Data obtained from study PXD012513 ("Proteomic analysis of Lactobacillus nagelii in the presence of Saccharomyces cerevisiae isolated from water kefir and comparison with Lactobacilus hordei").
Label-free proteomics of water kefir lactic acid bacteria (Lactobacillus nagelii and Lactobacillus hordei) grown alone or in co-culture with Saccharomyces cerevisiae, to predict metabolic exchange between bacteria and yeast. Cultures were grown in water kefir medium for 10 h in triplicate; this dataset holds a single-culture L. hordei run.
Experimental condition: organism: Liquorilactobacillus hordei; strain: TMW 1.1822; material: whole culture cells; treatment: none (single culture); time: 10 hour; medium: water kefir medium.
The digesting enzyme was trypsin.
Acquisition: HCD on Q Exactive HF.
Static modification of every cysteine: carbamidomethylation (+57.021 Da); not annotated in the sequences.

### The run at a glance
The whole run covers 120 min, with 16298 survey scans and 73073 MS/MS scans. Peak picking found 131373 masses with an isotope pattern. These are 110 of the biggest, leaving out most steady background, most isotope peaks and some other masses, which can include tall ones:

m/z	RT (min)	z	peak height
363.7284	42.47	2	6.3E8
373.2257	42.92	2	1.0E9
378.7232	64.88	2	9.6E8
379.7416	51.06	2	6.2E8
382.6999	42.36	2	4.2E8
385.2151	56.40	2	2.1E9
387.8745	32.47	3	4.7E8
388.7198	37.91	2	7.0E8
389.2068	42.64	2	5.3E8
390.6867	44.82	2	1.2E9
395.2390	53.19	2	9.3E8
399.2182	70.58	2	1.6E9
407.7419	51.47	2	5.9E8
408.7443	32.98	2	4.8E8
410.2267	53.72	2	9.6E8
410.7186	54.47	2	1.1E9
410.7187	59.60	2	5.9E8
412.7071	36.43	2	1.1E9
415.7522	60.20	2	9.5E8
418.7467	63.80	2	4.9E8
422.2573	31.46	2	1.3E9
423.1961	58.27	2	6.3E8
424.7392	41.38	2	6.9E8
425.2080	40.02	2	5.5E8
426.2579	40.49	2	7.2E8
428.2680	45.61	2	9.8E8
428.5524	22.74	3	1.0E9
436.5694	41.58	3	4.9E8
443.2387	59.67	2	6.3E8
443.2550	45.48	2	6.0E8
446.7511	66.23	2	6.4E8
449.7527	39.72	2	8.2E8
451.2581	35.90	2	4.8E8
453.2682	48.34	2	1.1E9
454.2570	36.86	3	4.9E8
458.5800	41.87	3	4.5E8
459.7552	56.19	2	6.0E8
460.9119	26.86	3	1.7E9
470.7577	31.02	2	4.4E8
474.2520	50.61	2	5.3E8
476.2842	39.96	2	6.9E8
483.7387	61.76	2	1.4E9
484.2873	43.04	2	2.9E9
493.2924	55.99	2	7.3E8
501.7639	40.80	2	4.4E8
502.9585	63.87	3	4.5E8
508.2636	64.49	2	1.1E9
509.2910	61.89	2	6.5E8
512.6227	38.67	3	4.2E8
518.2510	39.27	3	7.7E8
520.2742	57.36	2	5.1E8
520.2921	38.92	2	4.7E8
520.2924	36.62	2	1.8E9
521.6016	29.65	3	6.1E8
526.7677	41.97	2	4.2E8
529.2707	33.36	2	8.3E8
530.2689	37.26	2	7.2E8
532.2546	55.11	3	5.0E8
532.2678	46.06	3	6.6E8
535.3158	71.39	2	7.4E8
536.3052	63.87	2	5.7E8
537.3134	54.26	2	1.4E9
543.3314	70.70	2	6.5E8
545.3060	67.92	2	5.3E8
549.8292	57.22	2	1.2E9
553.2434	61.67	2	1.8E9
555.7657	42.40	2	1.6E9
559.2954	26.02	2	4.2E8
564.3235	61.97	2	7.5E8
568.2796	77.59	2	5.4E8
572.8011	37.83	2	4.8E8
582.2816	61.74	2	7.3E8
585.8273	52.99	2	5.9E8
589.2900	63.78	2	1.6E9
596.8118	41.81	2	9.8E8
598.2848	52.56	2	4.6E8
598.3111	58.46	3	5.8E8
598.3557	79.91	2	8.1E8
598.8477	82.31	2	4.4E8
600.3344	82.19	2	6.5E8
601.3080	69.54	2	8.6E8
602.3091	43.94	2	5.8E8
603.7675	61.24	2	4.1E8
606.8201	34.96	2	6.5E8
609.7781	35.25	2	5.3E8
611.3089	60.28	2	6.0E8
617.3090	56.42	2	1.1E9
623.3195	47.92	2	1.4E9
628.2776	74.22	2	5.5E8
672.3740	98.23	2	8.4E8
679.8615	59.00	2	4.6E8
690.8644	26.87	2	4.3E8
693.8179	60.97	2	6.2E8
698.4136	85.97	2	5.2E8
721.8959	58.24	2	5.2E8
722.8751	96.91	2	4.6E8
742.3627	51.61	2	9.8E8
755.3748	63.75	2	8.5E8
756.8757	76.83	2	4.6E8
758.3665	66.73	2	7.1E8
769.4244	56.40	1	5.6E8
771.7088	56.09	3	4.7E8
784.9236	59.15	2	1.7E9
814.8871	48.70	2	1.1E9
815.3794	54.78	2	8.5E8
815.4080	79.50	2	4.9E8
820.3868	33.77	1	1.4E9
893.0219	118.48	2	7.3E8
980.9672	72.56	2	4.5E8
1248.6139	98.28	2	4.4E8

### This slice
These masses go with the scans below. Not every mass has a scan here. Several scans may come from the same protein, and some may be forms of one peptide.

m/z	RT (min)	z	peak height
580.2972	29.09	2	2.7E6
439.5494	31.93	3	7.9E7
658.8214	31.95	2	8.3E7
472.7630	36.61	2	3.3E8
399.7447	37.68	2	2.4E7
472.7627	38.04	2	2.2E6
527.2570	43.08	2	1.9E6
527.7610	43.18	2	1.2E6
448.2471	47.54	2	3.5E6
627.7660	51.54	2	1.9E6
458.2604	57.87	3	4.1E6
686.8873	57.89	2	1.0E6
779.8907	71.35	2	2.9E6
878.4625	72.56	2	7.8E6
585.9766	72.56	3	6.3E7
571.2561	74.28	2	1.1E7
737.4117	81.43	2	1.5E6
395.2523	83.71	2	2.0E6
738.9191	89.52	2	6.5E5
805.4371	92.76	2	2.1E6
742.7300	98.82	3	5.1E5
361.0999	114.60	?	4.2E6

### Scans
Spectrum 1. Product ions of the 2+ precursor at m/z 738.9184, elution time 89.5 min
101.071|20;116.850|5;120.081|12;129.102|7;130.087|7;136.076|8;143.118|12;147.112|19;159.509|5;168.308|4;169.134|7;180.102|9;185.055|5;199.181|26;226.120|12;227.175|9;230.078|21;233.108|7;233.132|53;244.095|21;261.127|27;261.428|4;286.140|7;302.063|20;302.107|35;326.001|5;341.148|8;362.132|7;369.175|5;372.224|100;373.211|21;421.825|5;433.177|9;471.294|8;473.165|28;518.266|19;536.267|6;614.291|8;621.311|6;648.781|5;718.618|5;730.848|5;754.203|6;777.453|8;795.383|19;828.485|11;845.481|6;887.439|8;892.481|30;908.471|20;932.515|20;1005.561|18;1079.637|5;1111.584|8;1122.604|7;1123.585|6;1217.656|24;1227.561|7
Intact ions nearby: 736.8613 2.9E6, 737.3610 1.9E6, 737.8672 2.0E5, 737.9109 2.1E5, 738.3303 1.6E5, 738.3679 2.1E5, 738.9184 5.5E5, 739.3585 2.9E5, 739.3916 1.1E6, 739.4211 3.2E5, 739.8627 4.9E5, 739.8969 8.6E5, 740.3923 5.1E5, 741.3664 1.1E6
Top hit: LLQTLLSATYPEK
Estimated probability: 99%
Lower-ranked matches: nothing close
Peak annotations:
101.071|20 <Q immonium>;116.850|5 <?>;120.081|12 <?>;129.102|7 <y1-H2O>;130.087|7 <y1-NH3>;136.076|8 <Y immonium>;143.118|12 <?>;147.112|19 <y1>;159.509|5 <?>;168.308|4 <?>;169.134|7 <?>;180.102|9 <?>;185.055|5 <?>;199.181|26 <a2>;226.120|12 <?>;227.175|9 <b2>;230.078|21 <?>;233.108|7 <?>;233.132|53 <?>;244.095|21 <?>;261.127|27 <?>;261.428|4 <?>;286.140|7 <?>;302.063|20 <?>;302.107|35 <?>;326.001|5 <?>;341.148|8 <?>;362.132|7 <?>;369.175|5 <?>;372.224|100 <?>;373.211|21 <y3>;421.825|5 <?>;433.177|9 <?>;471.294|8 <?>;473.165|28 <?>;518.266|19 <?>;536.267|6 <y4>;614.291|8 <?>;621.311|6 <?>;648.781|5 <?>;718.618|5 <?>;730.848|5 <?>;754.203|6 <?>;777.453|8 <?>;795.383|19 <y7>;828.485|11 <?>;845.481|6 <?>;887.439|8 <?>;892.481|30 <?>;908.471|20 <y8>;932.515|20 <?>;1005.561|18 <?>;1079.637|5 <?>;1111.584|8 <?>;1122.604|7 <y10>;1123.585|6 <?>;1217.656|24 <?>;1227.561|7 <?>
Further peaks fit a co-eluting peptide: M[+15.9949]IDGISFQVVPQK [z=2] - 261.127 is b2; 372.224 is y3; 433.177 is b4; 471.294 is y4; 845.481 is y7; 932.515 is y8; 1217.656 is y11

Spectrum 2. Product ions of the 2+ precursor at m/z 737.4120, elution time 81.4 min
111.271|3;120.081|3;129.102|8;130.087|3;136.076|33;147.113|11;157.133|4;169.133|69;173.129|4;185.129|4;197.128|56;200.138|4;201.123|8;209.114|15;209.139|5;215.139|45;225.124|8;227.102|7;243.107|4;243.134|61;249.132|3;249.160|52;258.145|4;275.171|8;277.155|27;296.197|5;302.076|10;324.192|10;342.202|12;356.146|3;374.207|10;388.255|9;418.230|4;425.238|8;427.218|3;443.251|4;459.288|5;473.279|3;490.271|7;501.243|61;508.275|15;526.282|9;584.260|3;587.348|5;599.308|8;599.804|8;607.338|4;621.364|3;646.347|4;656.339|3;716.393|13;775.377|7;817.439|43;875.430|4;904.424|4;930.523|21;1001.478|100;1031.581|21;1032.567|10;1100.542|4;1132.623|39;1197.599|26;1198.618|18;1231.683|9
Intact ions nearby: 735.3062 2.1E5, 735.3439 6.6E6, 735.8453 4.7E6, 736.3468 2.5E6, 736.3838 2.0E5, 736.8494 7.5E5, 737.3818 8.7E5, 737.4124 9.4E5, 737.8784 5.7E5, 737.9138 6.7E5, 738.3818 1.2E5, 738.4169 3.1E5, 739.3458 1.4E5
Top hit: ELVTTITEQALQK
Estimated probability: 99%
Lower-ranked matches: nothing close
Peak annotations:
111.271|3 <?>;120.081|3 <?>;129.102|8 <y1-H2O>;130.087|3 <y1-NH3>;136.076|33 <?>;147.113|11 <y1>;157.133|4 <?>;169.133|69 <?>;173.129|4 <?>;185.129|4 <?>;197.128|56 <?>;200.138|4 <?>;201.123|8 <?>;209.114|15 <?>;209.139|5 <?>;215.139|45 <a2>;225.124|8 <b2-H2O>;227.102|7 <?>;243.107|4 <?>;243.134|61 <b2>;249.132|3 <?>;249.160|52 <?>;258.145|4 <y2-NH3>;275.171|8 <y2>;277.155|27 <?>;296.197|5 <?>;302.076|10 <?>;324.192|10 <b3-H2O>;342.202|12 <b3>;356.146|3 <?>;374.207|10 <?>;388.255|9 <y3>;418.230|4 <?>;425.238|8 <b4-H2O>;427.218|3 <?>;443.251|4 <b4>;459.288|5 <y4>;473.279|3 <?>;490.271|7 <?>;501.243|61 <?>;508.275|15 <?>;526.282|9 <b5-H2O>;584.260|3 <?>;587.348|5 <y5>;599.308|8 <?>;599.804|8 <?>;607.338|4 <y11-H2O 2+>;621.364|3 <?>;646.347|4 <?>;656.339|3 <?>;716.393|13 <y6>;775.377|7 <?>;817.439|43 <y7>;875.430|4 <?>;904.424|4 <?>;930.523|21 <y8>;1001.478|100 <?>;1031.581|21 <y9>;1032.567|10 <?>;1100.542|4 <?>;1132.623|39 <y10>;1197.599|26 <?>;1198.618|18 <?>;1231.683|9 <y11>
Further peaks fit a co-eluting peptide: YLPVPEELDEAAK [z=2] - 277.155 is b2; 374.207 is b3; 418.230 is y4; 473.279 is b4; 775.377 is y7; 904.424 is y8; 1001.478 is y9; 1100.542 is y10; 1197.599 is y11

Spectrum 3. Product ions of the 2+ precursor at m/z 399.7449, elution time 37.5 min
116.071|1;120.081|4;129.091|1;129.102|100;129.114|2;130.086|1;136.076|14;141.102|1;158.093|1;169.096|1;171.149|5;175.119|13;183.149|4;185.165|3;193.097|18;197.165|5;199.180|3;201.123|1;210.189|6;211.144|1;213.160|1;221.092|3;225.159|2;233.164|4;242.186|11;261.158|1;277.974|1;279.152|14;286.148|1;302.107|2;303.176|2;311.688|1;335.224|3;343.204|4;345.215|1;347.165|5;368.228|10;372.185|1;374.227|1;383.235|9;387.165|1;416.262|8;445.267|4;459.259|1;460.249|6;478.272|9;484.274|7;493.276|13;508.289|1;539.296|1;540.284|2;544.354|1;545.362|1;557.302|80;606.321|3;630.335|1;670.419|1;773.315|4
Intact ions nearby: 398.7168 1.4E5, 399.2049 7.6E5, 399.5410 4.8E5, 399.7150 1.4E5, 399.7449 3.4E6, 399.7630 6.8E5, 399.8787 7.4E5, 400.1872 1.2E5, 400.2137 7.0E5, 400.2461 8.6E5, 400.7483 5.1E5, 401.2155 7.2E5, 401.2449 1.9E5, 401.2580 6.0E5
Top hit: LKPLGDR
Estimated probability: 85%
Lower-ranked matches: something unlisted [15%]
Peak annotations:
116.071|1 <?>;120.081|4 <?>;129.091|1 <?>;129.102|100 <?>;129.114|2 <R immonium>;130.086|1 <?>;136.076|14 <?>;141.102|1 <?>;158.093|1 <y1-NH3>;169.096|1 <?>;171.149|5 <?>;175.119|13 <y1>;183.149|4 <?>;185.165|3 <?>;193.097|18 <?>;197.165|5 <?>;199.180|3 <?>;201.123|1 <?>;210.189|6 <?>;211.144|1 <?>;213.160|1 <?>;221.092|3 <?>;225.159|2 <b2-NH3>;233.164|4 <?>;242.186|11 <b2>;261.158|1 <?>;277.974|1 <?>;279.152|14 <y5 2+>;286.148|1 <?>;302.107|2 <?>;303.176|2 <?>;311.688|1 <?>;335.224|3 <?>;343.204|4 <y6 2+>;345.215|1 <?>;347.165|5 <y3>;368.228|10 <?>;372.185|1 <?>;374.227|1 <?>;383.235|9 <?>;387.165|1 <?>;416.262|8 <?>;445.267|4 <?>;459.259|1 <?>;460.249|6 <y4>;478.272|9 <?>;484.274|7 <?>;493.276|13 <?>;508.289|1 <?>;539.296|1 <y5-H2O>;540.284|2 <y5-NH3>;544.354|1 <?>;545.362|1 <?>;557.302|80 <y5>;606.321|3 <?>;630.335|1 <?>;670.419|1 <?>;773.315|4 <?>

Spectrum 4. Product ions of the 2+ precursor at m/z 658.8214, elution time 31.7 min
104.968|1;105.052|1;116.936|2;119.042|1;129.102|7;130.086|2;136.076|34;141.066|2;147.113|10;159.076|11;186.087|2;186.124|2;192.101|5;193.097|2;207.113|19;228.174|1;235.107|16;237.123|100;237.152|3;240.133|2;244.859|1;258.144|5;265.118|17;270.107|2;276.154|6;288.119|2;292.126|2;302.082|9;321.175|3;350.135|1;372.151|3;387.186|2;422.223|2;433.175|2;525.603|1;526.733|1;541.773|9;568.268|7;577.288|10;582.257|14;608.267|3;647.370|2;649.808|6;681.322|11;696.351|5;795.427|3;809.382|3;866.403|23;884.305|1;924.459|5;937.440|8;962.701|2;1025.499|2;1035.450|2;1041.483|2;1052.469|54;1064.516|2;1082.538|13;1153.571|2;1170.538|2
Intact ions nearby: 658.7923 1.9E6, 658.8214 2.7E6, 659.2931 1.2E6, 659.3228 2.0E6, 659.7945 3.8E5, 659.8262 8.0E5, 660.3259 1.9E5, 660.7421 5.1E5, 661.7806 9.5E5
Top hit: YAGTEVKYEEK
Estimated probability: 99%
Lower-ranked matches: nothing close
Peak annotations:
104.968|1 <?>;105.052|1 <?>;116.936|2 <?>;119.042|1 <?>;129.102|7 <y1-H2O>;130.086|2 <y1-NH3>;136.076|34 <Y immonium>;141.066|2 <?>;147.113|10 <y1>;159.076|11 <?>;186.087|2 <?>;186.124|2 <?>;192.101|5 <?>;193.097|2 <?>;207.113|19 <a2>;228.174|1 <?>;235.107|16 <b2>;237.123|100 <?>;237.152|3 <?>;240.133|2 <?>;244.859|1 <?>;258.144|5 <y2-H2O>;265.118|17 <?>;270.107|2 <int(GTE-H2O)>;276.154|6 <y2>;288.119|2 <int(GTE)>;292.126|2 <b3>;302.082|9 <?>;321.175|3 <?>;350.135|1 <?>;372.151|3 <?>;387.186|2 <y3-H2O>;422.223|2 <?>;433.175|2 <?>;525.603|1 <?>;526.733|1 <?>;541.773|9 <y9 2+>;568.268|7 <y4>;577.288|10 <y10 2+>;582.257|14 <?>;608.267|3 <?>;647.370|2 <?>;649.808|6 <parent-H2O 2+>;681.322|11 <?>;696.351|5 <y5>;795.427|3 <y6>;809.382|3 <?>;866.403|23 <?>;884.305|1 <?>;924.459|5 <y7>;937.440|8 <?>;962.701|2 <?>;1025.499|2 <y8>;1035.450|2 <?>;1041.483|2 <b9>;1052.469|54 <?>;1064.516|2 <y9-H2O>;1082.538|13 <y9>;1153.571|2 <y10>;1170.538|2 <b10>

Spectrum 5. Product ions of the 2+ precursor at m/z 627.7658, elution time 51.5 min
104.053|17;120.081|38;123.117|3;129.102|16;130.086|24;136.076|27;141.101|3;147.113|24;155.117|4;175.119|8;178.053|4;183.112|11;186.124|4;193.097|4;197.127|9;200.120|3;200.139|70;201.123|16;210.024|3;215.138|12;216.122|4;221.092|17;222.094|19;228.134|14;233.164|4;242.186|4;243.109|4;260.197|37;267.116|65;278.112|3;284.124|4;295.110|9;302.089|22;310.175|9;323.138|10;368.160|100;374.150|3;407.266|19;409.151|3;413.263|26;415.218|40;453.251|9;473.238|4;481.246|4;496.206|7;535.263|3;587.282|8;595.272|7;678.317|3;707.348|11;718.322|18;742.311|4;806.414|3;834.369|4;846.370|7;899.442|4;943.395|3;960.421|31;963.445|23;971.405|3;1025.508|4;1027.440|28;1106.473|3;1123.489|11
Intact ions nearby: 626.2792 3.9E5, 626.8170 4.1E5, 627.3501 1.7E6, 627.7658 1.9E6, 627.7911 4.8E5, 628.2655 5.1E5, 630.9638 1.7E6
Top hit: MYNQMNYYK
Estimated probability: 99%
Lower-ranked matches: nothing close
Peak annotations:
104.053|17 <M immonium>;120.081|38 <?>;123.117|3 <?>;129.102|16 <y1-H2O>;130.086|24 <y1-NH3>;136.076|27 <Y immonium>;141.101|3 <?>;147.113|24 <y1>;155.117|4 <?>;175.119|8 <?>;178.053|4 <?>;183.112|11 <?>;186.124|4 <?>;193.097|4 <?>;197.127|9 <?>;200.120|3 <?>;200.139|70 <?>;201.123|16 <?>;210.024|3 <?>;215.138|12 <?>;216.122|4 <?>;221.092|17 <?>;222.094|19 <?>;228.134|14 <?>;233.164|4 <?>;242.186|4 <?>;243.109|4 <?>;260.197|37 <?>;267.116|65 <a2>;278.112|3 <?>;284.124|4 <?>;295.110|9 <b2>;302.089|22 <?>;310.175|9 <y2>;323.138|10 <?>;368.160|100 <?>;374.150|3 <int(NQM)>;407.266|19 <?>;409.151|3 <b3>;413.263|26 <?>;415.218|40 <?>;453.251|9 <?>;473.238|4 <y3>;481.246|4 <?>;496.206|7 <?>;535.263|3 <?>;587.282|8 <y4>;595.272|7 <?>;678.317|3 <?>;707.348|11 <?>;718.322|18 <y5>;742.311|4 <?>;806.414|3 <?>;834.369|4 <?>;846.370|7 <y6>;899.442|4 <?>;943.395|3 <y7-NH3>;960.421|31 <y7>;963.445|23 <?>;971.405|3 <?>;1025.508|4 <?>;1027.440|28 <?>;1106.473|3 <y8-NH3>;1123.489|11 <y8>

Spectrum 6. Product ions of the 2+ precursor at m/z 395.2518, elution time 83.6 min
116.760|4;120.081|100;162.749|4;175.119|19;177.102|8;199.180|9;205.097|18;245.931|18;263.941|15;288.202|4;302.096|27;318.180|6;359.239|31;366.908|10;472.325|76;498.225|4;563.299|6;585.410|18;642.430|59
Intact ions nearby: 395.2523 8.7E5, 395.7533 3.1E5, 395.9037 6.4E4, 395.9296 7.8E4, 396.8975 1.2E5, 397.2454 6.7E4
Top hit: FGIIALR
Estimated probability: 99%
Lower-ranked matches: nothing close
Peak annotations:
116.760|4 <?>;120.081|100 <F immonium>;162.749|4 <?>;175.119|19 <y1>;177.102|8 <a2>;199.180|9 <?>;205.097|18 <b2>;245.931|18 <?>;263.941|15 <?>;288.202|4 <y2>;302.096|27 <?>;318.180|6 <b3>;359.239|31 <y3>;366.908|10 <?>;472.325|76 <y4>;498.225|4 <?>;563.299|6 <?>;585.410|18 <y5>;642.430|59 <y6>

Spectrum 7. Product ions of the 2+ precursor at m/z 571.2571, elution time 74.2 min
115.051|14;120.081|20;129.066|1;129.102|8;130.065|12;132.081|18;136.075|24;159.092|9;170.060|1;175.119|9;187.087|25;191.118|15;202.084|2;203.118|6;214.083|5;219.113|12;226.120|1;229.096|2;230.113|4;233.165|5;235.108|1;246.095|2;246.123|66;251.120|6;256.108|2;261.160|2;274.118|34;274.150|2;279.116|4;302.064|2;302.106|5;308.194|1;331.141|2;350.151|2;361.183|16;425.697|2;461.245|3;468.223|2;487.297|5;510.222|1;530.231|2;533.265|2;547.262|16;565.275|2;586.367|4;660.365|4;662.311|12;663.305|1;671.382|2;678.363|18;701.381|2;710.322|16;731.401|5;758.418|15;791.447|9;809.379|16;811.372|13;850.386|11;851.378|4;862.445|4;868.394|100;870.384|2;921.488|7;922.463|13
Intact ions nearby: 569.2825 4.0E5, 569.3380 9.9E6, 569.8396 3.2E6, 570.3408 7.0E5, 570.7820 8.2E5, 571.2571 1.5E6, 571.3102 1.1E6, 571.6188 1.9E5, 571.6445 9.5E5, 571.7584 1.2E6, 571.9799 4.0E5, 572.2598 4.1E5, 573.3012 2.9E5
Top hit: unknown

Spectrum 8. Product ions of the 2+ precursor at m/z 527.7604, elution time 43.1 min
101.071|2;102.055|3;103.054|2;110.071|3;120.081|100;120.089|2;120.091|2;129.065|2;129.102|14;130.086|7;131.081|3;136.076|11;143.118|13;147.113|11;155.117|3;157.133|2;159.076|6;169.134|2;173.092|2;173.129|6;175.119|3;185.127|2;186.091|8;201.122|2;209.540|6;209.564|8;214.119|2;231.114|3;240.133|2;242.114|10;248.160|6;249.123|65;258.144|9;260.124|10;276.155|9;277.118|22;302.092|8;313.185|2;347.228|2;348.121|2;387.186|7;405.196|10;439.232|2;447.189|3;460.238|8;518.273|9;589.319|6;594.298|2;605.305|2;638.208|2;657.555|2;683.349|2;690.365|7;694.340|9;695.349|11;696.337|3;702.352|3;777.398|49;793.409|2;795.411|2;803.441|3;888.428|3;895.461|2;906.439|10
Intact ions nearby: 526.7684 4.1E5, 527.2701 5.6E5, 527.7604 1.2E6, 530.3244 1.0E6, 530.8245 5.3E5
Top hit: FESTALEEK picked at isotope +1
Estimated probability: 99%
Lower-ranked matches: nothing close
Peak annotations:
101.071|2 <?>;102.055|3 <E immonium>;103.054|2 <?>;110.071|3 <?>;120.081|100 <F immonium>;120.089|2 <?>;120.091|2 <?>;129.065|2 <?>;129.102|14 <y1-H2O>;130.086|7 <y1-NH3>;131.081|3 <?>;136.076|11 <?>;143.118|13 <?>;147.113|11 <y1>;155.117|3 <?>;157.133|2 <int(AL-CO)>;159.076|6 <?>;169.134|2 <?>;173.092|2 <int(TA)>;173.129|6 <?>;175.119|3 <?>;185.127|2 <int(AL)>;186.091|8 <?>;201.122|2 <?>;209.540|6 <?>;209.564|8 <?>;214.119|2 <?>;231.114|3 <?>;240.133|2 <?>;242.114|10 <int(STA-H2O)>;248.160|6 <?>;249.123|65 <a2>;258.144|9 <y2-H2O>;260.124|10 <int(STA)>;276.155|9 <y2>;277.118|22 <b2>;302.092|8 <?>;313.185|2 <?>;347.228|2 <?>;348.121|2 <?>;387.186|7 <y3-H2O>;405.196|10 <y3>;439.232|2 <?>;447.189|3 <b4-H2O>;460.238|8 <?>;518.273|9 <?>;589.319|6 <y5>;594.298|2 <?>;605.305|2 <?>;638.208|2 <?>;657.555|2 <?>;683.349|2 <?>;690.365|7 <y6>;694.340|9 <?>;695.349|11 <?>;696.337|3 <?>;702.352|3 <?>;777.398|49 <y7>;793.409|2 <?>;795.411|2 <?>;803.441|3 <?>;888.428|3 <y8-H2O>;895.461|2 <?>;906.439|10 <y8>

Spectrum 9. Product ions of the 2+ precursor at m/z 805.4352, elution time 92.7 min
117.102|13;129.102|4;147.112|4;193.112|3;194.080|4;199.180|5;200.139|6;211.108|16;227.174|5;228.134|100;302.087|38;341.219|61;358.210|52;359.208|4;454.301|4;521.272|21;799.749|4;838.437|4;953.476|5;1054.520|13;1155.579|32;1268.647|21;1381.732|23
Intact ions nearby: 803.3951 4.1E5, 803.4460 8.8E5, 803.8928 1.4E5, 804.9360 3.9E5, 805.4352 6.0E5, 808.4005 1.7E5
Top hit: VQLITTDGFLYPNK picked at isotope +1
Estimated probability: 99%
Lower-ranked matches: nothing close
Peak annotations:
117.102|13 <?>;129.102|4 <y1-H2O>;147.112|4 <y1>;193.112|3 <?>;194.080|4 <?>;199.180|5 <int(LI-CO)>;200.139|6 <a2>;211.108|16 <b2-NH3>;227.174|5 <int(LI)>;228.134|100 <b2>;302.087|38 <?>;341.219|61 <b3>;358.210|52 <y3>;359.208|4 <?>;454.301|4 <b4>;521.272|21 <y4>;799.749|4 <?>;838.437|4 <y7>;953.476|5 <y8>;1054.520|13 <y9>;1155.579|32 <y10>;1268.647|21 <y11>;1381.732|23 <y12>

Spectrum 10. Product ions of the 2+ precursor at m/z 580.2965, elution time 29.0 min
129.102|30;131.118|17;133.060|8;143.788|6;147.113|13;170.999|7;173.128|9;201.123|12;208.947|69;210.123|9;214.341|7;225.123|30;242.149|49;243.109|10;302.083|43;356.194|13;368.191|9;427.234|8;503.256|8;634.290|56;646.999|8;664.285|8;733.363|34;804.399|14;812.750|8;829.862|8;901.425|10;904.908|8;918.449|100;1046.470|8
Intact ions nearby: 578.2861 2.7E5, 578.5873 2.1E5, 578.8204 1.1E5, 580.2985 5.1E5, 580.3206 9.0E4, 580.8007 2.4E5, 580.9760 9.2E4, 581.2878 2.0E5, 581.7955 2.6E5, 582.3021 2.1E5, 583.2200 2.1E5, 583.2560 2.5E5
Top hit: IQNAVMNNQK
Estimated probability: 99%
Lower-ranked matches: nothing close
Peak annotations:
129.102|30 <y1-H2O>;131.118|17 <?>;133.060|8 <?>;143.788|6 <?>;147.113|13 <y1>;170.999|7 <?>;173.128|9 <?>;201.123|12 <?>;208.947|69 <?>;210.123|9 <?>;214.341|7 <?>;225.123|30 <b2-NH3>;242.149|49 <b2>;243.109|10 <int(QN)>;302.083|43 <?>;356.194|13 <b3>;368.191|9 <?>;427.234|8 <b4>;503.256|8 <y4>;634.290|56 <y5>;646.999|8 <?>;664.285|8 <?>;733.363|34 <y6>;804.399|14 <y7>;812.750|8 <?>;829.862|8 <?>;901.425|10 <y8-NH3>;904.908|8 <?>;918.449|100 <y8>;1046.470|8 <?>

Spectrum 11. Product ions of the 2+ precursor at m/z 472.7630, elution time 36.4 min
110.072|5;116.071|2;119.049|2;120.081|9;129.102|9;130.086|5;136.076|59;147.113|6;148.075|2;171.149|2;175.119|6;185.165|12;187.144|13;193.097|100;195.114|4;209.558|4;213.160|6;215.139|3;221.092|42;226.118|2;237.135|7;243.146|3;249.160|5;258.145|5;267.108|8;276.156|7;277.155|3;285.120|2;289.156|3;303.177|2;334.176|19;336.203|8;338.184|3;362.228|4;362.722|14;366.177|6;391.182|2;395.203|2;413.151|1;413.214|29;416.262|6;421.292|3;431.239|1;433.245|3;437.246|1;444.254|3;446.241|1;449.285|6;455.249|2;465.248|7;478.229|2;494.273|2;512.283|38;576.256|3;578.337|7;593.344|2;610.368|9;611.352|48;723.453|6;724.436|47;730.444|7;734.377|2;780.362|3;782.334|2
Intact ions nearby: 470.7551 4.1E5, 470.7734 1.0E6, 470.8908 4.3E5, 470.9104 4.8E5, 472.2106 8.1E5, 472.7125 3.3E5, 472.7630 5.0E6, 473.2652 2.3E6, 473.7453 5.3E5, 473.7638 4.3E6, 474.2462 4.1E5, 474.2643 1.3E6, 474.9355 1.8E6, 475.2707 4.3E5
Top hit: GYLVVHEK
Estimated probability: 99%
Lower-ranked matches: nothing close
Peak annotations:
110.072|5 <H immonium>;116.071|2 <?>;119.049|2 <?>;120.081|9 <?>;129.102|9 <y1-H2O>;130.086|5 <y1-NH3>;136.076|59 <Y immonium>;147.113|6 <y1>;148.075|2 <?>;171.149|2 <?>;175.119|6 <?>;185.165|12 <int(LV-CO)>;187.144|13 <?>;193.097|100 <a2>;195.114|4 <?>;209.558|4 <?>;213.160|6 <int(LV)>;215.139|3 <?>;221.092|42 <b2>;226.118|2 <?>;237.135|7 <int(VH)>;243.146|3 <?>;249.160|5 <int(YL-CO)>;258.145|5 <y2-H2O>;267.108|8 <int(HE)>;276.156|7 <y2>;277.155|3 <int(YL)>;285.120|2 <?>;289.156|3 <?>;303.177|2 <?>;334.176|19 <b3>;336.203|8 <int(VVH)>;338.184|3 <?>;362.228|4 <?>;362.722|14 <y6 2+>;366.177|6 <int(VHE)>;391.182|2 <?>;395.203|2 <y3-H2O>;413.151|1 <?>;413.214|29 <y3>;416.262|6 <?>;421.292|3 <?>;431.239|1 <?>;433.245|3 <b4>;437.246|1 <?>;444.254|3 <y7 2+>;446.241|1 <?>;449.285|6 <int(LVVH)>;455.249|2 <?>;465.248|7 <int(VVHE)>;478.229|2 <?>;494.273|2 <y4-H2O>;512.283|38 <y4>;576.256|3 <?>;578.337|7 <?>;593.344|2 <y5-H2O>;610.368|9 <?>;611.352|48 <y5>;723.453|6 <?>;724.436|47 <y6>;730.444|7 <?>;734.377|2 <?>;780.362|3 <?>;782.334|2 <?>

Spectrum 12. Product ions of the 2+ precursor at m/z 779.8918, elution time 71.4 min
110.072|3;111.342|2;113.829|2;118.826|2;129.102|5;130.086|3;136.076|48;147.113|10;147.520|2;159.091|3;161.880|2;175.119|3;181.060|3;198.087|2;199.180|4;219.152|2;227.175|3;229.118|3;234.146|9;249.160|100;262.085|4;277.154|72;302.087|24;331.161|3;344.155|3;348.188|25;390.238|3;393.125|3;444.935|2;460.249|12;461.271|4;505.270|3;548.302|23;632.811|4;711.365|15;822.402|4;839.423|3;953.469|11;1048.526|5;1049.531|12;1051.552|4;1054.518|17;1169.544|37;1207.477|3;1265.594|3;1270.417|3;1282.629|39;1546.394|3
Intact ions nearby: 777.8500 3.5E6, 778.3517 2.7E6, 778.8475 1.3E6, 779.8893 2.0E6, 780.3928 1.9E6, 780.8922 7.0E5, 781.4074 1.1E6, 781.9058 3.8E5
Top hit: YLLDTNQYSINSK
Estimated probability: 99%
Lower-ranked matches: nothing close
Peak annotations:
110.072|3 <?>;111.342|2 <?>;113.829|2 <?>;118.826|2 <?>;129.102|5 <y1-H2O>;130.086|3 <y1-NH3>;136.076|48 <Y immonium>;147.113|10 <y1>;147.520|2 <?>;159.091|3 <?>;161.880|2 <?>;175.119|3 <?>;181.060|3 <?>;198.087|2 <?>;199.180|4 <int(LL-CO)>;219.152|2 <?>;227.175|3 <int(LL)>;229.118|3 <int(LD)>;234.146|9 <y2>;249.160|100 <a2>;262.085|4 <?>;277.154|72 <b2>;302.087|24 <?>;331.161|3 <y3-NH3>;344.155|3 <int(TNQ)>;348.188|25 <y3>;390.238|3 <b3>;393.125|3 <?>;444.935|2 <?>;460.249|12 <?>;461.271|4 <y4>;505.270|3 <b4>;548.302|23 <y5>;632.811|4 <y11-H2O 2+>;711.365|15 <y6>;822.402|4 <y7-NH3>;839.423|3 <y7>;953.469|11 <y8>;1048.526|5 <?>;1049.531|12 <?>;1051.552|4 <?>;1054.518|17 <y9>;1169.544|37 <y10>;1207.477|3 <?>;1265.594|3 <y11-NH3>;1270.417|3 <?>;1282.629|39 <y11>;1546.394|3 <?>

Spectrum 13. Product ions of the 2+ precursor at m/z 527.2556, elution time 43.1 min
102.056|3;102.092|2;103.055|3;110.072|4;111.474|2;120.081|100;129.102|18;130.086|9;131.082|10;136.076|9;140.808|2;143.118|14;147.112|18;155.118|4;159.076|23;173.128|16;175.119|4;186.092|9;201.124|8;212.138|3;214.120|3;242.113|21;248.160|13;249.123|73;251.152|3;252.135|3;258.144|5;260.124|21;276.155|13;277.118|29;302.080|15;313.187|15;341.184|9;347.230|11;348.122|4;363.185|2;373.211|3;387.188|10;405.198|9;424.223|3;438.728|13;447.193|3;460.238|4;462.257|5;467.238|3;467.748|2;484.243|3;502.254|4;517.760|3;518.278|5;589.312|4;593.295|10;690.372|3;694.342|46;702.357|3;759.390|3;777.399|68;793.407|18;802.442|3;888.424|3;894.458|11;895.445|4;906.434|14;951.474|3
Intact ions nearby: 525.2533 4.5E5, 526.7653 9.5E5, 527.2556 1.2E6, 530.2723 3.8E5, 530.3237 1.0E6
Top hit: FESTALEEK
Estimated probability: 90%
Lower-ranked matches: nothing close
Peak annotations:
102.056|3 <E immonium>;102.092|2 <?>;103.055|3 <?>;110.072|4 <?>;111.474|2 <?>;120.081|100 <F immonium>;129.102|18 <y1-H2O>;130.086|9 <y1-NH3>;131.082|10 <?>;136.076|9 <?>;140.808|2 <?>;143.118|14 <?>;147.112|18 <y1>;155.118|4 <?>;159.076|23 <?>;173.128|16 <?>;175.119|4 <?>;186.092|9 <?>;201.124|8 <?>;212.138|3 <?>;214.120|3 <?>;242.113|21 <?>;248.160|13 <?>;249.123|73 <a2>;251.152|3 <?>;252.135|3 <?>;258.144|5 <y2-H2O>;260.124|21 <?>;276.155|13 <y2>;277.118|29 <b2>;302.080|15 <?>;313.187|15 <?>;341.184|9 <?>;347.230|11 <?>;348.122|4 <?>;363.185|2 <?>;373.211|3 <?>;387.188|10 <y3-H2O>;405.198|9 <y3>;424.223|3 <?>;438.728|13 <?>;447.193|3 <b4-H2O>;460.238|4 <?>;462.257|5 <?>;467.238|3 <?>;467.748|2 <?>;484.243|3 <?>;502.254|4 <?>;517.760|3 <?>;518.278|5 <y4>;589.312|4 <y5>;593.295|10 <?>;690.372|3 <y6>;694.342|46 <?>;702.357|3 <?>;759.390|3 <y7-H2O>;777.399|68 <y7>;793.407|18 <?>;802.442|3 <?>;888.424|3 <y8-H2O>;894.458|11 <?>;895.445|4 <?>;906.434|14 <y8>;951.474|3 <?>
Further peaks fit a co-eluting peptide: TGTVTMDVTK [z=2] - 159.076 is b2; 248.160 is y2; 260.124 is b3; 347.230 is y3; 460.238 is b5; 462.257 is y4; 593.295 is y5; 694.342 is y6; 793.407 is y7; 894.458 is y8

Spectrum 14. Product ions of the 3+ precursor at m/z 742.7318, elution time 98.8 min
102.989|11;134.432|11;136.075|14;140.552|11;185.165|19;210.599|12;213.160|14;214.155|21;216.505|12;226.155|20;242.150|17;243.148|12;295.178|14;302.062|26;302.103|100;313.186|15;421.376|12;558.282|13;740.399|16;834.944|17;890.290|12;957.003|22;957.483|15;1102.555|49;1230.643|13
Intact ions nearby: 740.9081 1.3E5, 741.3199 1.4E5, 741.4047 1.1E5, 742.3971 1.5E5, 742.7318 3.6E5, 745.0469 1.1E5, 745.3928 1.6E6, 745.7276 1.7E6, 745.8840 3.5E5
Top hit: QLAPFGVANPKPIFSFSNYK picked at isotope +1
Estimated probability: 90%
Lower-ranked matches: nothing close
Peak annotations:
102.989|11 <?>;134.432|11 <?>;136.075|14 <Y immonium>;140.552|11 <?>;185.165|19 <?>;210.599|12 <?>;213.160|14 <?>;214.155|21 <a2>;216.505|12 <?>;226.155|20 <?>;242.150|17 <b2>;243.148|12 <?>;295.178|14 <b3-H2O>;302.062|26 <?>;302.103|100 <?>;313.186|15 <b3>;421.376|12 <?>;558.282|13 <?>;740.399|16 <?>;834.944|17 <y15 2+>;890.290|12 <?>;957.003|22 <y17 2+>;957.483|15 <?>;1102.555|49 <y9>;1230.643|13 <y10>

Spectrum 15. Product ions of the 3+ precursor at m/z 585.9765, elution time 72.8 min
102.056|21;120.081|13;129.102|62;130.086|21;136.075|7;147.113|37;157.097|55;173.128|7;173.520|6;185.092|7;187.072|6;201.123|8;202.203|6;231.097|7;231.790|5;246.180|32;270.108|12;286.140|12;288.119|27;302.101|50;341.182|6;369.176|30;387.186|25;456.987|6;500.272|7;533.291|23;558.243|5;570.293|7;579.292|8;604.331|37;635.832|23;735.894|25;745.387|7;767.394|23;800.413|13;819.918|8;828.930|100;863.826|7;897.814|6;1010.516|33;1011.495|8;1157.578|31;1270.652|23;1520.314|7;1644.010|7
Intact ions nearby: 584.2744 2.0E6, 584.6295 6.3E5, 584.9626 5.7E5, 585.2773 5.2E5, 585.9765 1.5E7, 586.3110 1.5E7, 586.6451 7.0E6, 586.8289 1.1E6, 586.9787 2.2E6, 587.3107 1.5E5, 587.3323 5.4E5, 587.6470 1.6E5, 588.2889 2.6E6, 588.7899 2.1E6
Top hit: VGETVLFDKYAGTEVK
Estimated probability: 99%
Lower-ranked matches: nothing close
Peak annotations:
102.056|21 <E immonium>;120.081|13 <F immonium>;129.102|62 <a2>;130.086|21 <y1-NH3>;136.075|7 <Y immonium>;147.113|37 <y1>;157.097|55 <b2>;173.128|7 <int(TV-CO)>;173.520|6 <?>;185.092|7 <?>;187.072|6 <int(GE)>;201.123|8 <int(TV)>;202.203|6 <?>;231.097|7 <int(ET)>;231.790|5 <?>;246.180|32 <y2>;270.108|12 <int(GET-H2O)>;286.140|12 <b3>;288.119|27 <int(GET)>;302.101|50 <?>;341.182|6 <?>;369.176|30 <b4-H2O>;387.186|25 <b4>;456.987|6 <?>;500.272|7 <?>;533.291|23 <y5>;558.243|5 <?>;570.293|7 <y10-H2O 2+>;579.292|8 <y10 2+>;604.331|37 <y6>;635.832|23 <y11 2+>;735.894|25 <y13 2+>;745.387|7 <?>;767.394|23 <y7>;800.413|13 <y14 2+>;819.918|8 <y15-H2O 2+>;828.930|100 <y15 2+>;863.826|7 <?>;897.814|6 <?>;1010.516|33 <y9>;1011.495|8 <?>;1157.578|31 <y10>;1270.652|23 <y11>;1520.314|7 <?>;1644.010|7 <?>

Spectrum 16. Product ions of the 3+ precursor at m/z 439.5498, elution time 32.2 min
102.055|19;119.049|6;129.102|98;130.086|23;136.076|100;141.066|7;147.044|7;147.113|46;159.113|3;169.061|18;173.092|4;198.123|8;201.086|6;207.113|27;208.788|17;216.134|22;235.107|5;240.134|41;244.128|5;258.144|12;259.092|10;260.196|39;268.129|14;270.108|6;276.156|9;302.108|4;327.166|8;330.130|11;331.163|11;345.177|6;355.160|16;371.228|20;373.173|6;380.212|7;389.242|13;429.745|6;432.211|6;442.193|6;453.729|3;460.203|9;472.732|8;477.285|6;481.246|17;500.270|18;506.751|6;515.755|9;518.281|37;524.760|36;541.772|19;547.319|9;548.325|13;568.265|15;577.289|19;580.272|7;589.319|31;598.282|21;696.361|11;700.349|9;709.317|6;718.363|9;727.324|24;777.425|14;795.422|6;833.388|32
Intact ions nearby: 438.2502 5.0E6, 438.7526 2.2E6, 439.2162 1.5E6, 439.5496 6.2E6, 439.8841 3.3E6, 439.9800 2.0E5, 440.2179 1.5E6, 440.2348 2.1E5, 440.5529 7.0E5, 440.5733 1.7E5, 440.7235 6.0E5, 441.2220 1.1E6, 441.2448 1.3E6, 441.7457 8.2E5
Same neutral mass as scan 4, at another charge and at about the same time. The peaks in common include that scan's b2, y1, y2, y4, y5, y6, y9 2+ and y10 2+.
Top hit: YAGTEVKYEEK
Estimated probability: 99%
Lower-ranked matches: nothing close
Peak annotations:
102.055|19 <E immonium>;119.049|6 <?>;129.102|98 <y1-H2O>;130.086|23 <y1-NH3>;136.076|100 <Y immonium>;141.066|7 <?>;147.044|7 <?>;147.113|46 <y1>;159.113|3 <?>;169.061|18 <?>;173.092|4 <?>;198.123|8 <?>;201.086|6 <?>;207.113|27 <a2>;208.788|17 <?>;216.134|22 <?>;235.107|5 <b2>;240.134|41 <?>;244.128|5 <?>;258.144|12 <y2-H2O>;259.092|10 <?>;260.196|39 <?>;268.129|14 <?>;270.108|6 <?>;276.156|9 <y2>;302.108|4 <?>;327.166|8 <?>;330.130|11 <?>;331.163|11 <?>;345.177|6 <?>;355.160|16 <?>;371.228|20 <?>;373.173|6 <?>;380.212|7 <?>;389.242|13 <?>;429.745|6 <?>;432.211|6 <?>;442.193|6 <?>;453.729|3 <y7-H2O 2+>;460.203|9 <?>;472.732|8 <?>;477.285|6 <?>;481.246|17 <?>;500.270|18 <?>;506.751|6 <?>;515.755|9 <?>;518.281|37 <?>;524.760|36 <?>;541.772|19 <y9 2+>;547.319|9 <?>;548.325|13 <?>;568.265|15 <y4>;577.289|19 <y10 2+>;580.272|7 <?>;589.319|31 <?>;598.282|21 <?>;696.361|11 <y5>;700.349|9 <?>;709.317|6 <?>;718.363|9 <?>;727.324|24 <?>;777.425|14 <y6-H2O>;795.422|6 <y6>;833.388|32 <?>

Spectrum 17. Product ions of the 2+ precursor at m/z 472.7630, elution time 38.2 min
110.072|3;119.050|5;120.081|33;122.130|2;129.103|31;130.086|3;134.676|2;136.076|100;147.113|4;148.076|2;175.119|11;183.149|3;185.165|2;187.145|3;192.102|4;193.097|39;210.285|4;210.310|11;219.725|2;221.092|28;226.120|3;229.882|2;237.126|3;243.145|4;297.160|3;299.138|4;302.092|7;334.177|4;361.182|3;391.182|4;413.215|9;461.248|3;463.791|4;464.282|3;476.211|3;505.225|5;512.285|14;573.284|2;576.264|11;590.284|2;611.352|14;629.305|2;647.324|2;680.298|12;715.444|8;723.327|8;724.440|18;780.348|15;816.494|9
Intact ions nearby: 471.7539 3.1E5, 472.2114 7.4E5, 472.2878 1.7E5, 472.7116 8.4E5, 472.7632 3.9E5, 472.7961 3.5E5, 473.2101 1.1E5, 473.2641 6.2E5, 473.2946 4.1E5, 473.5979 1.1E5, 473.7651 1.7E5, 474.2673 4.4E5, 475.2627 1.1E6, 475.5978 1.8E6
Same precursor as scan 11, but 2 min later. Recurring here: that scan's b2, b3, y1, y3, y4, y5 and y6.
Top hit: GYLVVHEK
Estimated probability: 99%
Lower-ranked matches: nothing close
Peak annotations:
110.072|3 <H immonium>;119.050|5 <?>;120.081|33 <?>;122.130|2 <?>;129.103|31 <y1-H2O>;130.086|3 <y1-NH3>;134.676|2 <?>;136.076|100 <Y immonium>;147.113|4 <y1>;148.076|2 <?>;175.119|11 <?>;183.149|3 <?>;185.165|2 <?>;187.145|3 <?>;192.102|4 <?>;193.097|39 <a2>;210.285|4 <?>;210.310|11 <?>;219.725|2 <?>;221.092|28 <b2>;226.120|3 <?>;229.882|2 <?>;237.126|3 <?>;243.145|4 <?>;297.160|3 <?>;299.138|4 <?>;302.092|7 <?>;334.177|4 <b3>;361.182|3 <?>;391.182|4 <?>;413.215|9 <y3>;461.248|3 <?>;463.791|4 <?>;464.282|3 <?>;476.211|3 <?>;505.225|5 <?>;512.285|14 <y4>;573.284|2 <?>;576.264|11 <?>;590.284|2 <?>;611.352|14 <y5>;629.305|2 <?>;647.324|2 <?>;680.298|12 <?>;715.444|8 <?>;723.327|8 <?>;724.440|18 <y6>;780.348|15 <?>;816.494|9 <?>
Further peaks fit a co-eluting peptide: YGFANKED [z=2] - 391.182 is y3; 505.225 is y4; 576.264 is y5; 723.327 is y6

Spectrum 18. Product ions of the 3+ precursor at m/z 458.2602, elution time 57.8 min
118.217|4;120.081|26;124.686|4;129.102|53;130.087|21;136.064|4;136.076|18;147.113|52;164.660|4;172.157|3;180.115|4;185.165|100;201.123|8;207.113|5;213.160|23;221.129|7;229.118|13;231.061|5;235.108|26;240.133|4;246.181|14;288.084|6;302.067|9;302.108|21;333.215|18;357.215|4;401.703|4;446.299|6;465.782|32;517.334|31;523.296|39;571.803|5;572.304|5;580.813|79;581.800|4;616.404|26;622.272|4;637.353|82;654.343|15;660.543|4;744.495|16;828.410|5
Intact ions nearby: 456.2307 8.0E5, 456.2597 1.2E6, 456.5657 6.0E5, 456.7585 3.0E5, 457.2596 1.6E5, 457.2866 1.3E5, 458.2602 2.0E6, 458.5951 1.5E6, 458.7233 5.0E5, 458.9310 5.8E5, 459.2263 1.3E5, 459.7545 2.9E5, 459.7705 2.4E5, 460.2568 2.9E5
Top hit: VLDN[+0.9840]GEKVALSVK
Estimated probability: 99%
Lower-ranked matches: nothing close
Peak annotations:
118.217|4 <?>;120.081|26 <?>;124.686|4 <?>;129.102|53 <y1-H2O>;130.087|21 <y1-NH3>;136.064|4 <?>;136.076|18 <?>;147.113|52 <y1>;164.660|4 <?>;172.157|3 <?>;180.115|4 <?>;185.165|100 <a2>;201.123|8 <int(LS)>;207.113|5 <?>;213.160|23 <b2>;221.129|7 <?>;229.118|13 <int(LD)>;231.061|5 <int(DN[+0.9840])>;235.108|26 <?>;240.133|4 <?>;246.181|14 <y2>;288.084|6 <int(DN[+0.9840]G)>;302.067|9 <?>;302.108|21 <?>;333.215|18 <y3>;357.215|4 <int(EKV)>;401.703|4 <?>;446.299|6 <y4>;465.782|32 <y9 2+>;517.334|31 <y5>;523.296|39 <y10 2+>;571.803|5 <y11-H2O 2+>;572.304|5 <y11-NH3 2+>;580.813|79 <y11 2+>;581.800|4 <?>;616.404|26 <y6>;622.272|4 <?>;637.353|82 <y12 2+>;654.343|15 <?>;660.543|4 <?>;744.495|16 <y7>;828.410|5 <?>

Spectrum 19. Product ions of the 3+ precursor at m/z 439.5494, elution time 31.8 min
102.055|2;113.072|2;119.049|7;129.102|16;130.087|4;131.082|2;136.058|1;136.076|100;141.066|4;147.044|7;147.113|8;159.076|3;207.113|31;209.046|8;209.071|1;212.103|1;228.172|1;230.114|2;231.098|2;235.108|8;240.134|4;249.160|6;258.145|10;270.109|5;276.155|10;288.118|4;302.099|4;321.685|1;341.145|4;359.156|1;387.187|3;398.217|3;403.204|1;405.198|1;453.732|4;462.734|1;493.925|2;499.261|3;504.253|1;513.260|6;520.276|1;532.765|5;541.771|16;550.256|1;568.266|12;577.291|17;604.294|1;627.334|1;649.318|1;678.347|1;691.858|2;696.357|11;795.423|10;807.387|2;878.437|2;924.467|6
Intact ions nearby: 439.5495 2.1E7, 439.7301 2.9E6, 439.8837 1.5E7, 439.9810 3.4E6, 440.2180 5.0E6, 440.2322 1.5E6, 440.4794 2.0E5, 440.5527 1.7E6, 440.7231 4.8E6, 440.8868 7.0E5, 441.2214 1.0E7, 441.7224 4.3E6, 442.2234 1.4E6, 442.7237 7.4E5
The same precursor as scan 16 and at about the same time. The peaks in common include that scan's b2, y1, y2, y4, y5, y6, y9 2+ and y10 2+.
Top hit: YAGTEVKYEEK
Estimated probability: 99%
Lower-ranked matches: nothing close
Peak annotations:
102.055|2 <E immonium>;113.072|2 <?>;119.049|7 <?>;129.102|16 <y1-H2O>;130.087|4 <y1-NH3>;131.082|2 <int(GT-CO)>;136.058|1 <?>;136.076|100 <Y immonium>;141.066|4 <int(GT-H2O)>;147.044|7 <?>;147.113|8 <y1>;159.076|3 <int(GT)>;207.113|31 <a2>;209.046|8 <?>;209.071|1 <?>;212.103|1 <int(AGT-H2O)>;228.172|1 <int(VK)>;230.114|2 <int(AGT)>;231.098|2 <int(TE)>;235.108|8 <b2>;240.134|4 <?>;249.160|6 <?>;258.145|10 <y2-H2O>;270.109|5 <int(GTE-H2O)>;276.155|10 <y2>;288.118|4 <int(GTE)>;302.099|4 <?>;321.685|1 <?>;341.145|4 <?>;359.156|1 <int(AGTE)>;387.187|3 <y3-H2O>;398.217|3 <y6 2+>;403.204|1 <?>;405.198|1 <y3>;453.732|4 <y7-H2O 2+>;462.734|1 <y7 2+>;493.925|2 <?>;499.261|3 <?>;504.253|1 <y8-H2O 2+>;513.260|6 <y8 2+>;520.276|1 <int(EVKY)>;532.765|5 <y9-H2O 2+>;541.771|16 <y9 2+>;550.256|1 <y4-H2O>;568.266|12 <y4>;577.291|17 <y10 2+>;604.294|1 <?>;627.334|1 <?>;649.318|1 <?>;678.347|1 <y5-H2O>;691.858|2 <?>;696.357|11 <y5>;795.423|10 <y6>;807.387|2 <?>;878.437|2 <?>;924.467|6 <y7>

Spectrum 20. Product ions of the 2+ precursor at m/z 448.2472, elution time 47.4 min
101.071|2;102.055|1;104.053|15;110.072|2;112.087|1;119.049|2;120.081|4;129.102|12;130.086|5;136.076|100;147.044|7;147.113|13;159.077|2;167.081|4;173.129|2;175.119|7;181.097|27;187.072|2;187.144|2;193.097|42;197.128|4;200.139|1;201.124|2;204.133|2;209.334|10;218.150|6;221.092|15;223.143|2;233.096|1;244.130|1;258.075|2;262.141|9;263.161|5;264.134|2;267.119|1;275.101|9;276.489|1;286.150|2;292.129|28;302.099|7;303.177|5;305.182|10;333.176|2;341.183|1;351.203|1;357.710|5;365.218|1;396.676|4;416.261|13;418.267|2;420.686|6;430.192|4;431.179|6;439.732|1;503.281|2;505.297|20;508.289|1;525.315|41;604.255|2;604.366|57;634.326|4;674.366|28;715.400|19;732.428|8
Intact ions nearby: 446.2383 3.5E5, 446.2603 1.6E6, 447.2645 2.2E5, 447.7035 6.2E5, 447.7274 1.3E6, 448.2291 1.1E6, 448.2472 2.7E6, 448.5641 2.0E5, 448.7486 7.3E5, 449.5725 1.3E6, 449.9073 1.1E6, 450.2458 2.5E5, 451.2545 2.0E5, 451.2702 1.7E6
Top hit: YQVSLSAK
Estimated probability: 99%
Lower-ranked matches: nothing close
Peak annotations:
101.071|2 <Q immonium>;102.055|1 <?>;104.053|15 <?>;110.072|2 <?>;112.087|1 <?>;119.049|2 <?>;120.081|4 <?>;129.102|12 <y1-H2O>;130.086|5 <y1-NH3>;136.076|100 <Y immonium>;147.044|7 <?>;147.113|13 <y1>;159.077|2 <int(SA)>;167.081|4 <?>;173.129|2 <?>;175.119|7 <?>;181.097|27 <?>;187.072|2 <?>;187.144|2 <?>;193.097|42 <?>;197.128|4 <?>;200.139|1 <y2-H2O>;201.124|2 <y2-NH3>;204.133|2 <?>;209.334|10 <?>;218.150|6 <y2>;221.092|15 <?>;223.143|2 <?>;233.096|1 <?>;244.130|1 <?>;258.075|2 <?>;262.141|9 <?>;263.161|5 <?>;264.134|2 <a2>;267.119|1 <?>;275.101|9 <b2-NH3>;276.489|1 <?>;286.150|2 <?>;292.129|28 <b2>;302.099|7 <?>;303.177|5 <?>;305.182|10 <y3>;333.176|2 <?>;341.183|1 <?>;351.203|1 <?>;357.710|5 <y7-H2O 2+>;365.218|1 <?>;396.676|4 <?>;416.261|13 <?>;418.267|2 <y4>;420.686|6 <?>;430.192|4 <?>;431.179|6 <?>;439.732|1 <parent-NH3 2+>;503.281|2 <?>;505.297|20 <y5>;508.289|1 <?>;525.315|41 <?>;604.255|2 <?>;604.366|57 <y6>;634.326|4 <?>;674.366|28 <?>;715.400|19 <y7-NH3>;732.428|8 <y7>

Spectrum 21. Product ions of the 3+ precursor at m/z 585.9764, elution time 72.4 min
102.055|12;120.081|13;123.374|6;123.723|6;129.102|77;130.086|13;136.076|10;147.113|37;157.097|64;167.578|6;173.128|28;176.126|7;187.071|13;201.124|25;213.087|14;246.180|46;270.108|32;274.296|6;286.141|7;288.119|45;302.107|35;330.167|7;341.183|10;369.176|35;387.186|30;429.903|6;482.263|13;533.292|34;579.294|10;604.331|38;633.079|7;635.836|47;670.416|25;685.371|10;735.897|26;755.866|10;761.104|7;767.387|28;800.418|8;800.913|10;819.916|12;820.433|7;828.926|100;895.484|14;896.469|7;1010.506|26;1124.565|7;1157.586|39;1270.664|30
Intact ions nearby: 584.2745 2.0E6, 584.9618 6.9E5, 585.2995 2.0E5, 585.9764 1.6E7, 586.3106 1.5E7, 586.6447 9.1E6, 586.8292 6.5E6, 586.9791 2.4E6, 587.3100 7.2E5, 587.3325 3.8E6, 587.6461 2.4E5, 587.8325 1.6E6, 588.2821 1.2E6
Same precursor as scan 15 and at about the same time. Shared peaks include that scan's y9, y10, y10 2+, y11, y11 2+, y13 2+, y14 2+ and y15 2+.
Top hit: VGETVLFDKYAGTEVK
Estimated probability: 99%
Lower-ranked matches: nothing close
Peak annotations:
102.055|12 <E immonium>;120.081|13 <F immonium>;123.374|6 <?>;123.723|6 <?>;129.102|77 <a2>;130.086|13 <y1-NH3>;136.076|10 <Y immonium>;147.113|37 <y1>;157.097|64 <b2>;167.578|6 <?>;173.128|28 <int(TV-CO)>;176.126|7 <?>;187.071|13 <int(GE)>;201.124|25 <int(TV)>;213.087|14 <?>;246.180|46 <y2>;270.108|32 <int(GET-H2O)>;274.296|6 <?>;286.141|7 <b3>;288.119|45 <int(GET)>;302.107|35 <?>;330.167|7 <int(ETV)>;341.183|10 <?>;369.176|35 <b4-H2O>;387.186|30 <b4>;429.903|6 <?>;482.263|13 <?>;533.292|34 <y5>;579.294|10 <y10 2+>;604.331|38 <y6>;633.079|7 <?>;635.836|47 <y11 2+>;670.416|25 <?>;685.371|10 <y12 2+>;735.897|26 <y13 2+>;755.866|10 <b14 2+>;761.104|7 <?>;767.387|28 <y7>;800.418|8 <y14 2+>;800.913|10 <y14 2+ isotope>;819.916|12 <y15-H2O 2+>;820.433|7 <?>;828.926|100 <y15 2+>;895.484|14 <y8>;896.469|7 <?>;1010.506|26 <y9>;1124.565|7 <?>;1157.586|39 <y10>;1270.664|30 <y11>

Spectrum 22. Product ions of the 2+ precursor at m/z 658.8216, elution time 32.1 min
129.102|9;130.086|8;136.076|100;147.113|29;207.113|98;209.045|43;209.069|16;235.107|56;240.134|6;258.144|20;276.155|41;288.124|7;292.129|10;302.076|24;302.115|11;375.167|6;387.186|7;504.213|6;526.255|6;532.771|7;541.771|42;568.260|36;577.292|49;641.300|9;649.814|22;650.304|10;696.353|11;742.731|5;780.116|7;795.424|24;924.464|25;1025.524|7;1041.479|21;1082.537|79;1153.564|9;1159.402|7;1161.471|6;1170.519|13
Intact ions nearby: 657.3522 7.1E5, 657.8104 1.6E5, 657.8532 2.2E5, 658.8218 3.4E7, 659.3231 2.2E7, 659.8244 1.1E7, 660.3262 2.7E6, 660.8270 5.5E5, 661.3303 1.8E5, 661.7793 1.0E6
Same precursor as scan 4 and at about the same time. The peaks in common include that scan's y4, y5, y6, y7, y9, y9 2+, y10 and y10 2+.
Top hit: YAGTEVKYEEK
Estimated probability: 99%
Lower-ranked matches: nothing close
Peak annotations:
129.102|9 <y1-H2O>;130.086|8 <y1-NH3>;136.076|100 <Y immonium>;147.113|29 <y1>;207.113|98 <a2>;209.045|43 <?>;209.069|16 <?>;235.107|56 <b2>;240.134|6 <?>;258.144|20 <y2-H2O>;276.155|41 <y2>;288.124|7 <?>;292.129|10 <b3>;302.076|24 <?>;302.115|11 <?>;375.167|6 <b4-H2O>;387.186|7 <y3-H2O>;504.213|6 <b5-H2O>;526.255|6 <?>;532.771|7 <y9-H2O 2+>;541.771|42 <y9 2+>;568.260|36 <y4>;577.292|49 <y10 2+>;641.300|9 <?>;649.814|22 <parent-H2O 2+>;650.304|10 <parent-NH3 2+>;696.353|11 <y5>;742.731|5 <?>;780.116|7 <?>;795.424|24 <y6>;924.464|25 <y7>;1025.524|7 <y8>;1041.479|21 <b9>;1082.537|79 <y9>;1153.564|9 <y10>;1159.402|7 <?>;1161.471|6 <?>;1170.519|13 <b10>

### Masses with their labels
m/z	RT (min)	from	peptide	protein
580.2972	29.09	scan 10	IQNAVMNNQK	Single-stranded-DNA-specific exonuclease RecJ (A0A3Q8CYV0)
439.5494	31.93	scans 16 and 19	YAGTEVKYEEK	groES
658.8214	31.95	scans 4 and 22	YAGTEVKYEEK	groES
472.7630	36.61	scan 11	GYLVVHEK	groES
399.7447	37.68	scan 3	LKPLGDR	groES
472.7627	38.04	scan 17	GYLVVHEK	groES
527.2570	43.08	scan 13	FESTALEEK	Single-stranded-DNA-specific exonuclease RecJ (A0A3Q8CYV0)
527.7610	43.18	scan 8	FESTALEEK picked at isotope +1	Single-stranded-DNA-specific exonuclease RecJ (A0A3Q8CYV0)
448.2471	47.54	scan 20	YQVSLSAK	coaA
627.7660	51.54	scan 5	MYNQMNYYK	coaA
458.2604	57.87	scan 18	VLDN[+0.9840]GEKVALSVK	groES
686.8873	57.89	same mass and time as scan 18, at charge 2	VLDN[+0.9840]GEKVALSVK	groES
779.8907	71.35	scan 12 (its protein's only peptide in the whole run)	YLLDTNQYSINSK	aroK (rests on one peptide)
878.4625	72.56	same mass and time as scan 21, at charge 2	VGETVLFDKYAGTEVK	groES
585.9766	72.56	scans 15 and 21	VGETVLFDKYAGTEVK	groES
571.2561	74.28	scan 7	unknown	-
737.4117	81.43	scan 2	ELVTTITEQALQK	Single-stranded-DNA-specific exonuclease RecJ (A0A3Q8CYV0)
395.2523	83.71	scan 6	FGIIALR	Single-stranded-DNA-specific exonuclease RecJ (A0A3Q8CYV0)
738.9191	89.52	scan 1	LLQTLLSATYPEK	coaA
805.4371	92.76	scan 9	VQLITTDGFLYPNK picked at isotope +1	coaA
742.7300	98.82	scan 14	QLAPFGVANPKPIFSFSNYK picked at isotope +1	Single-stranded-DNA-specific exonuclease RecJ (A0A3Q8CYV0)
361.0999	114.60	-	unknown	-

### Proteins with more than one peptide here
- Scans 1, 5, 9 and 20: 4 peptides of Pantothenate kinase (coaA, A0A3S6QLW3, Liquorilactobacillus hordei). These scans cover residues 1-9, 22-29, 102-114 and 116-129 of its 306 residues.
- Scans 2, 6, 8, 10, 13 and 14: 5 peptides of Single-stranded-DNA-specific exonuclease RecJ (BSQ49_07760, A0A3Q8CYV0, Liquorilactobacillus hordei). These scans cover residues 10-18, 74-83, 244-250, 324-336 and 474-493 of its 777 residues.
- Scans 3, 4, 11, 15, 16, 17, 18, 19, 21 and 22: 5 peptides of Co-chaperonin GroES (groES, A0A3Q8CCI8, Liquorilactobacillus hordei). These scans cover residues 2-8 and 47-87 of its 94 residues.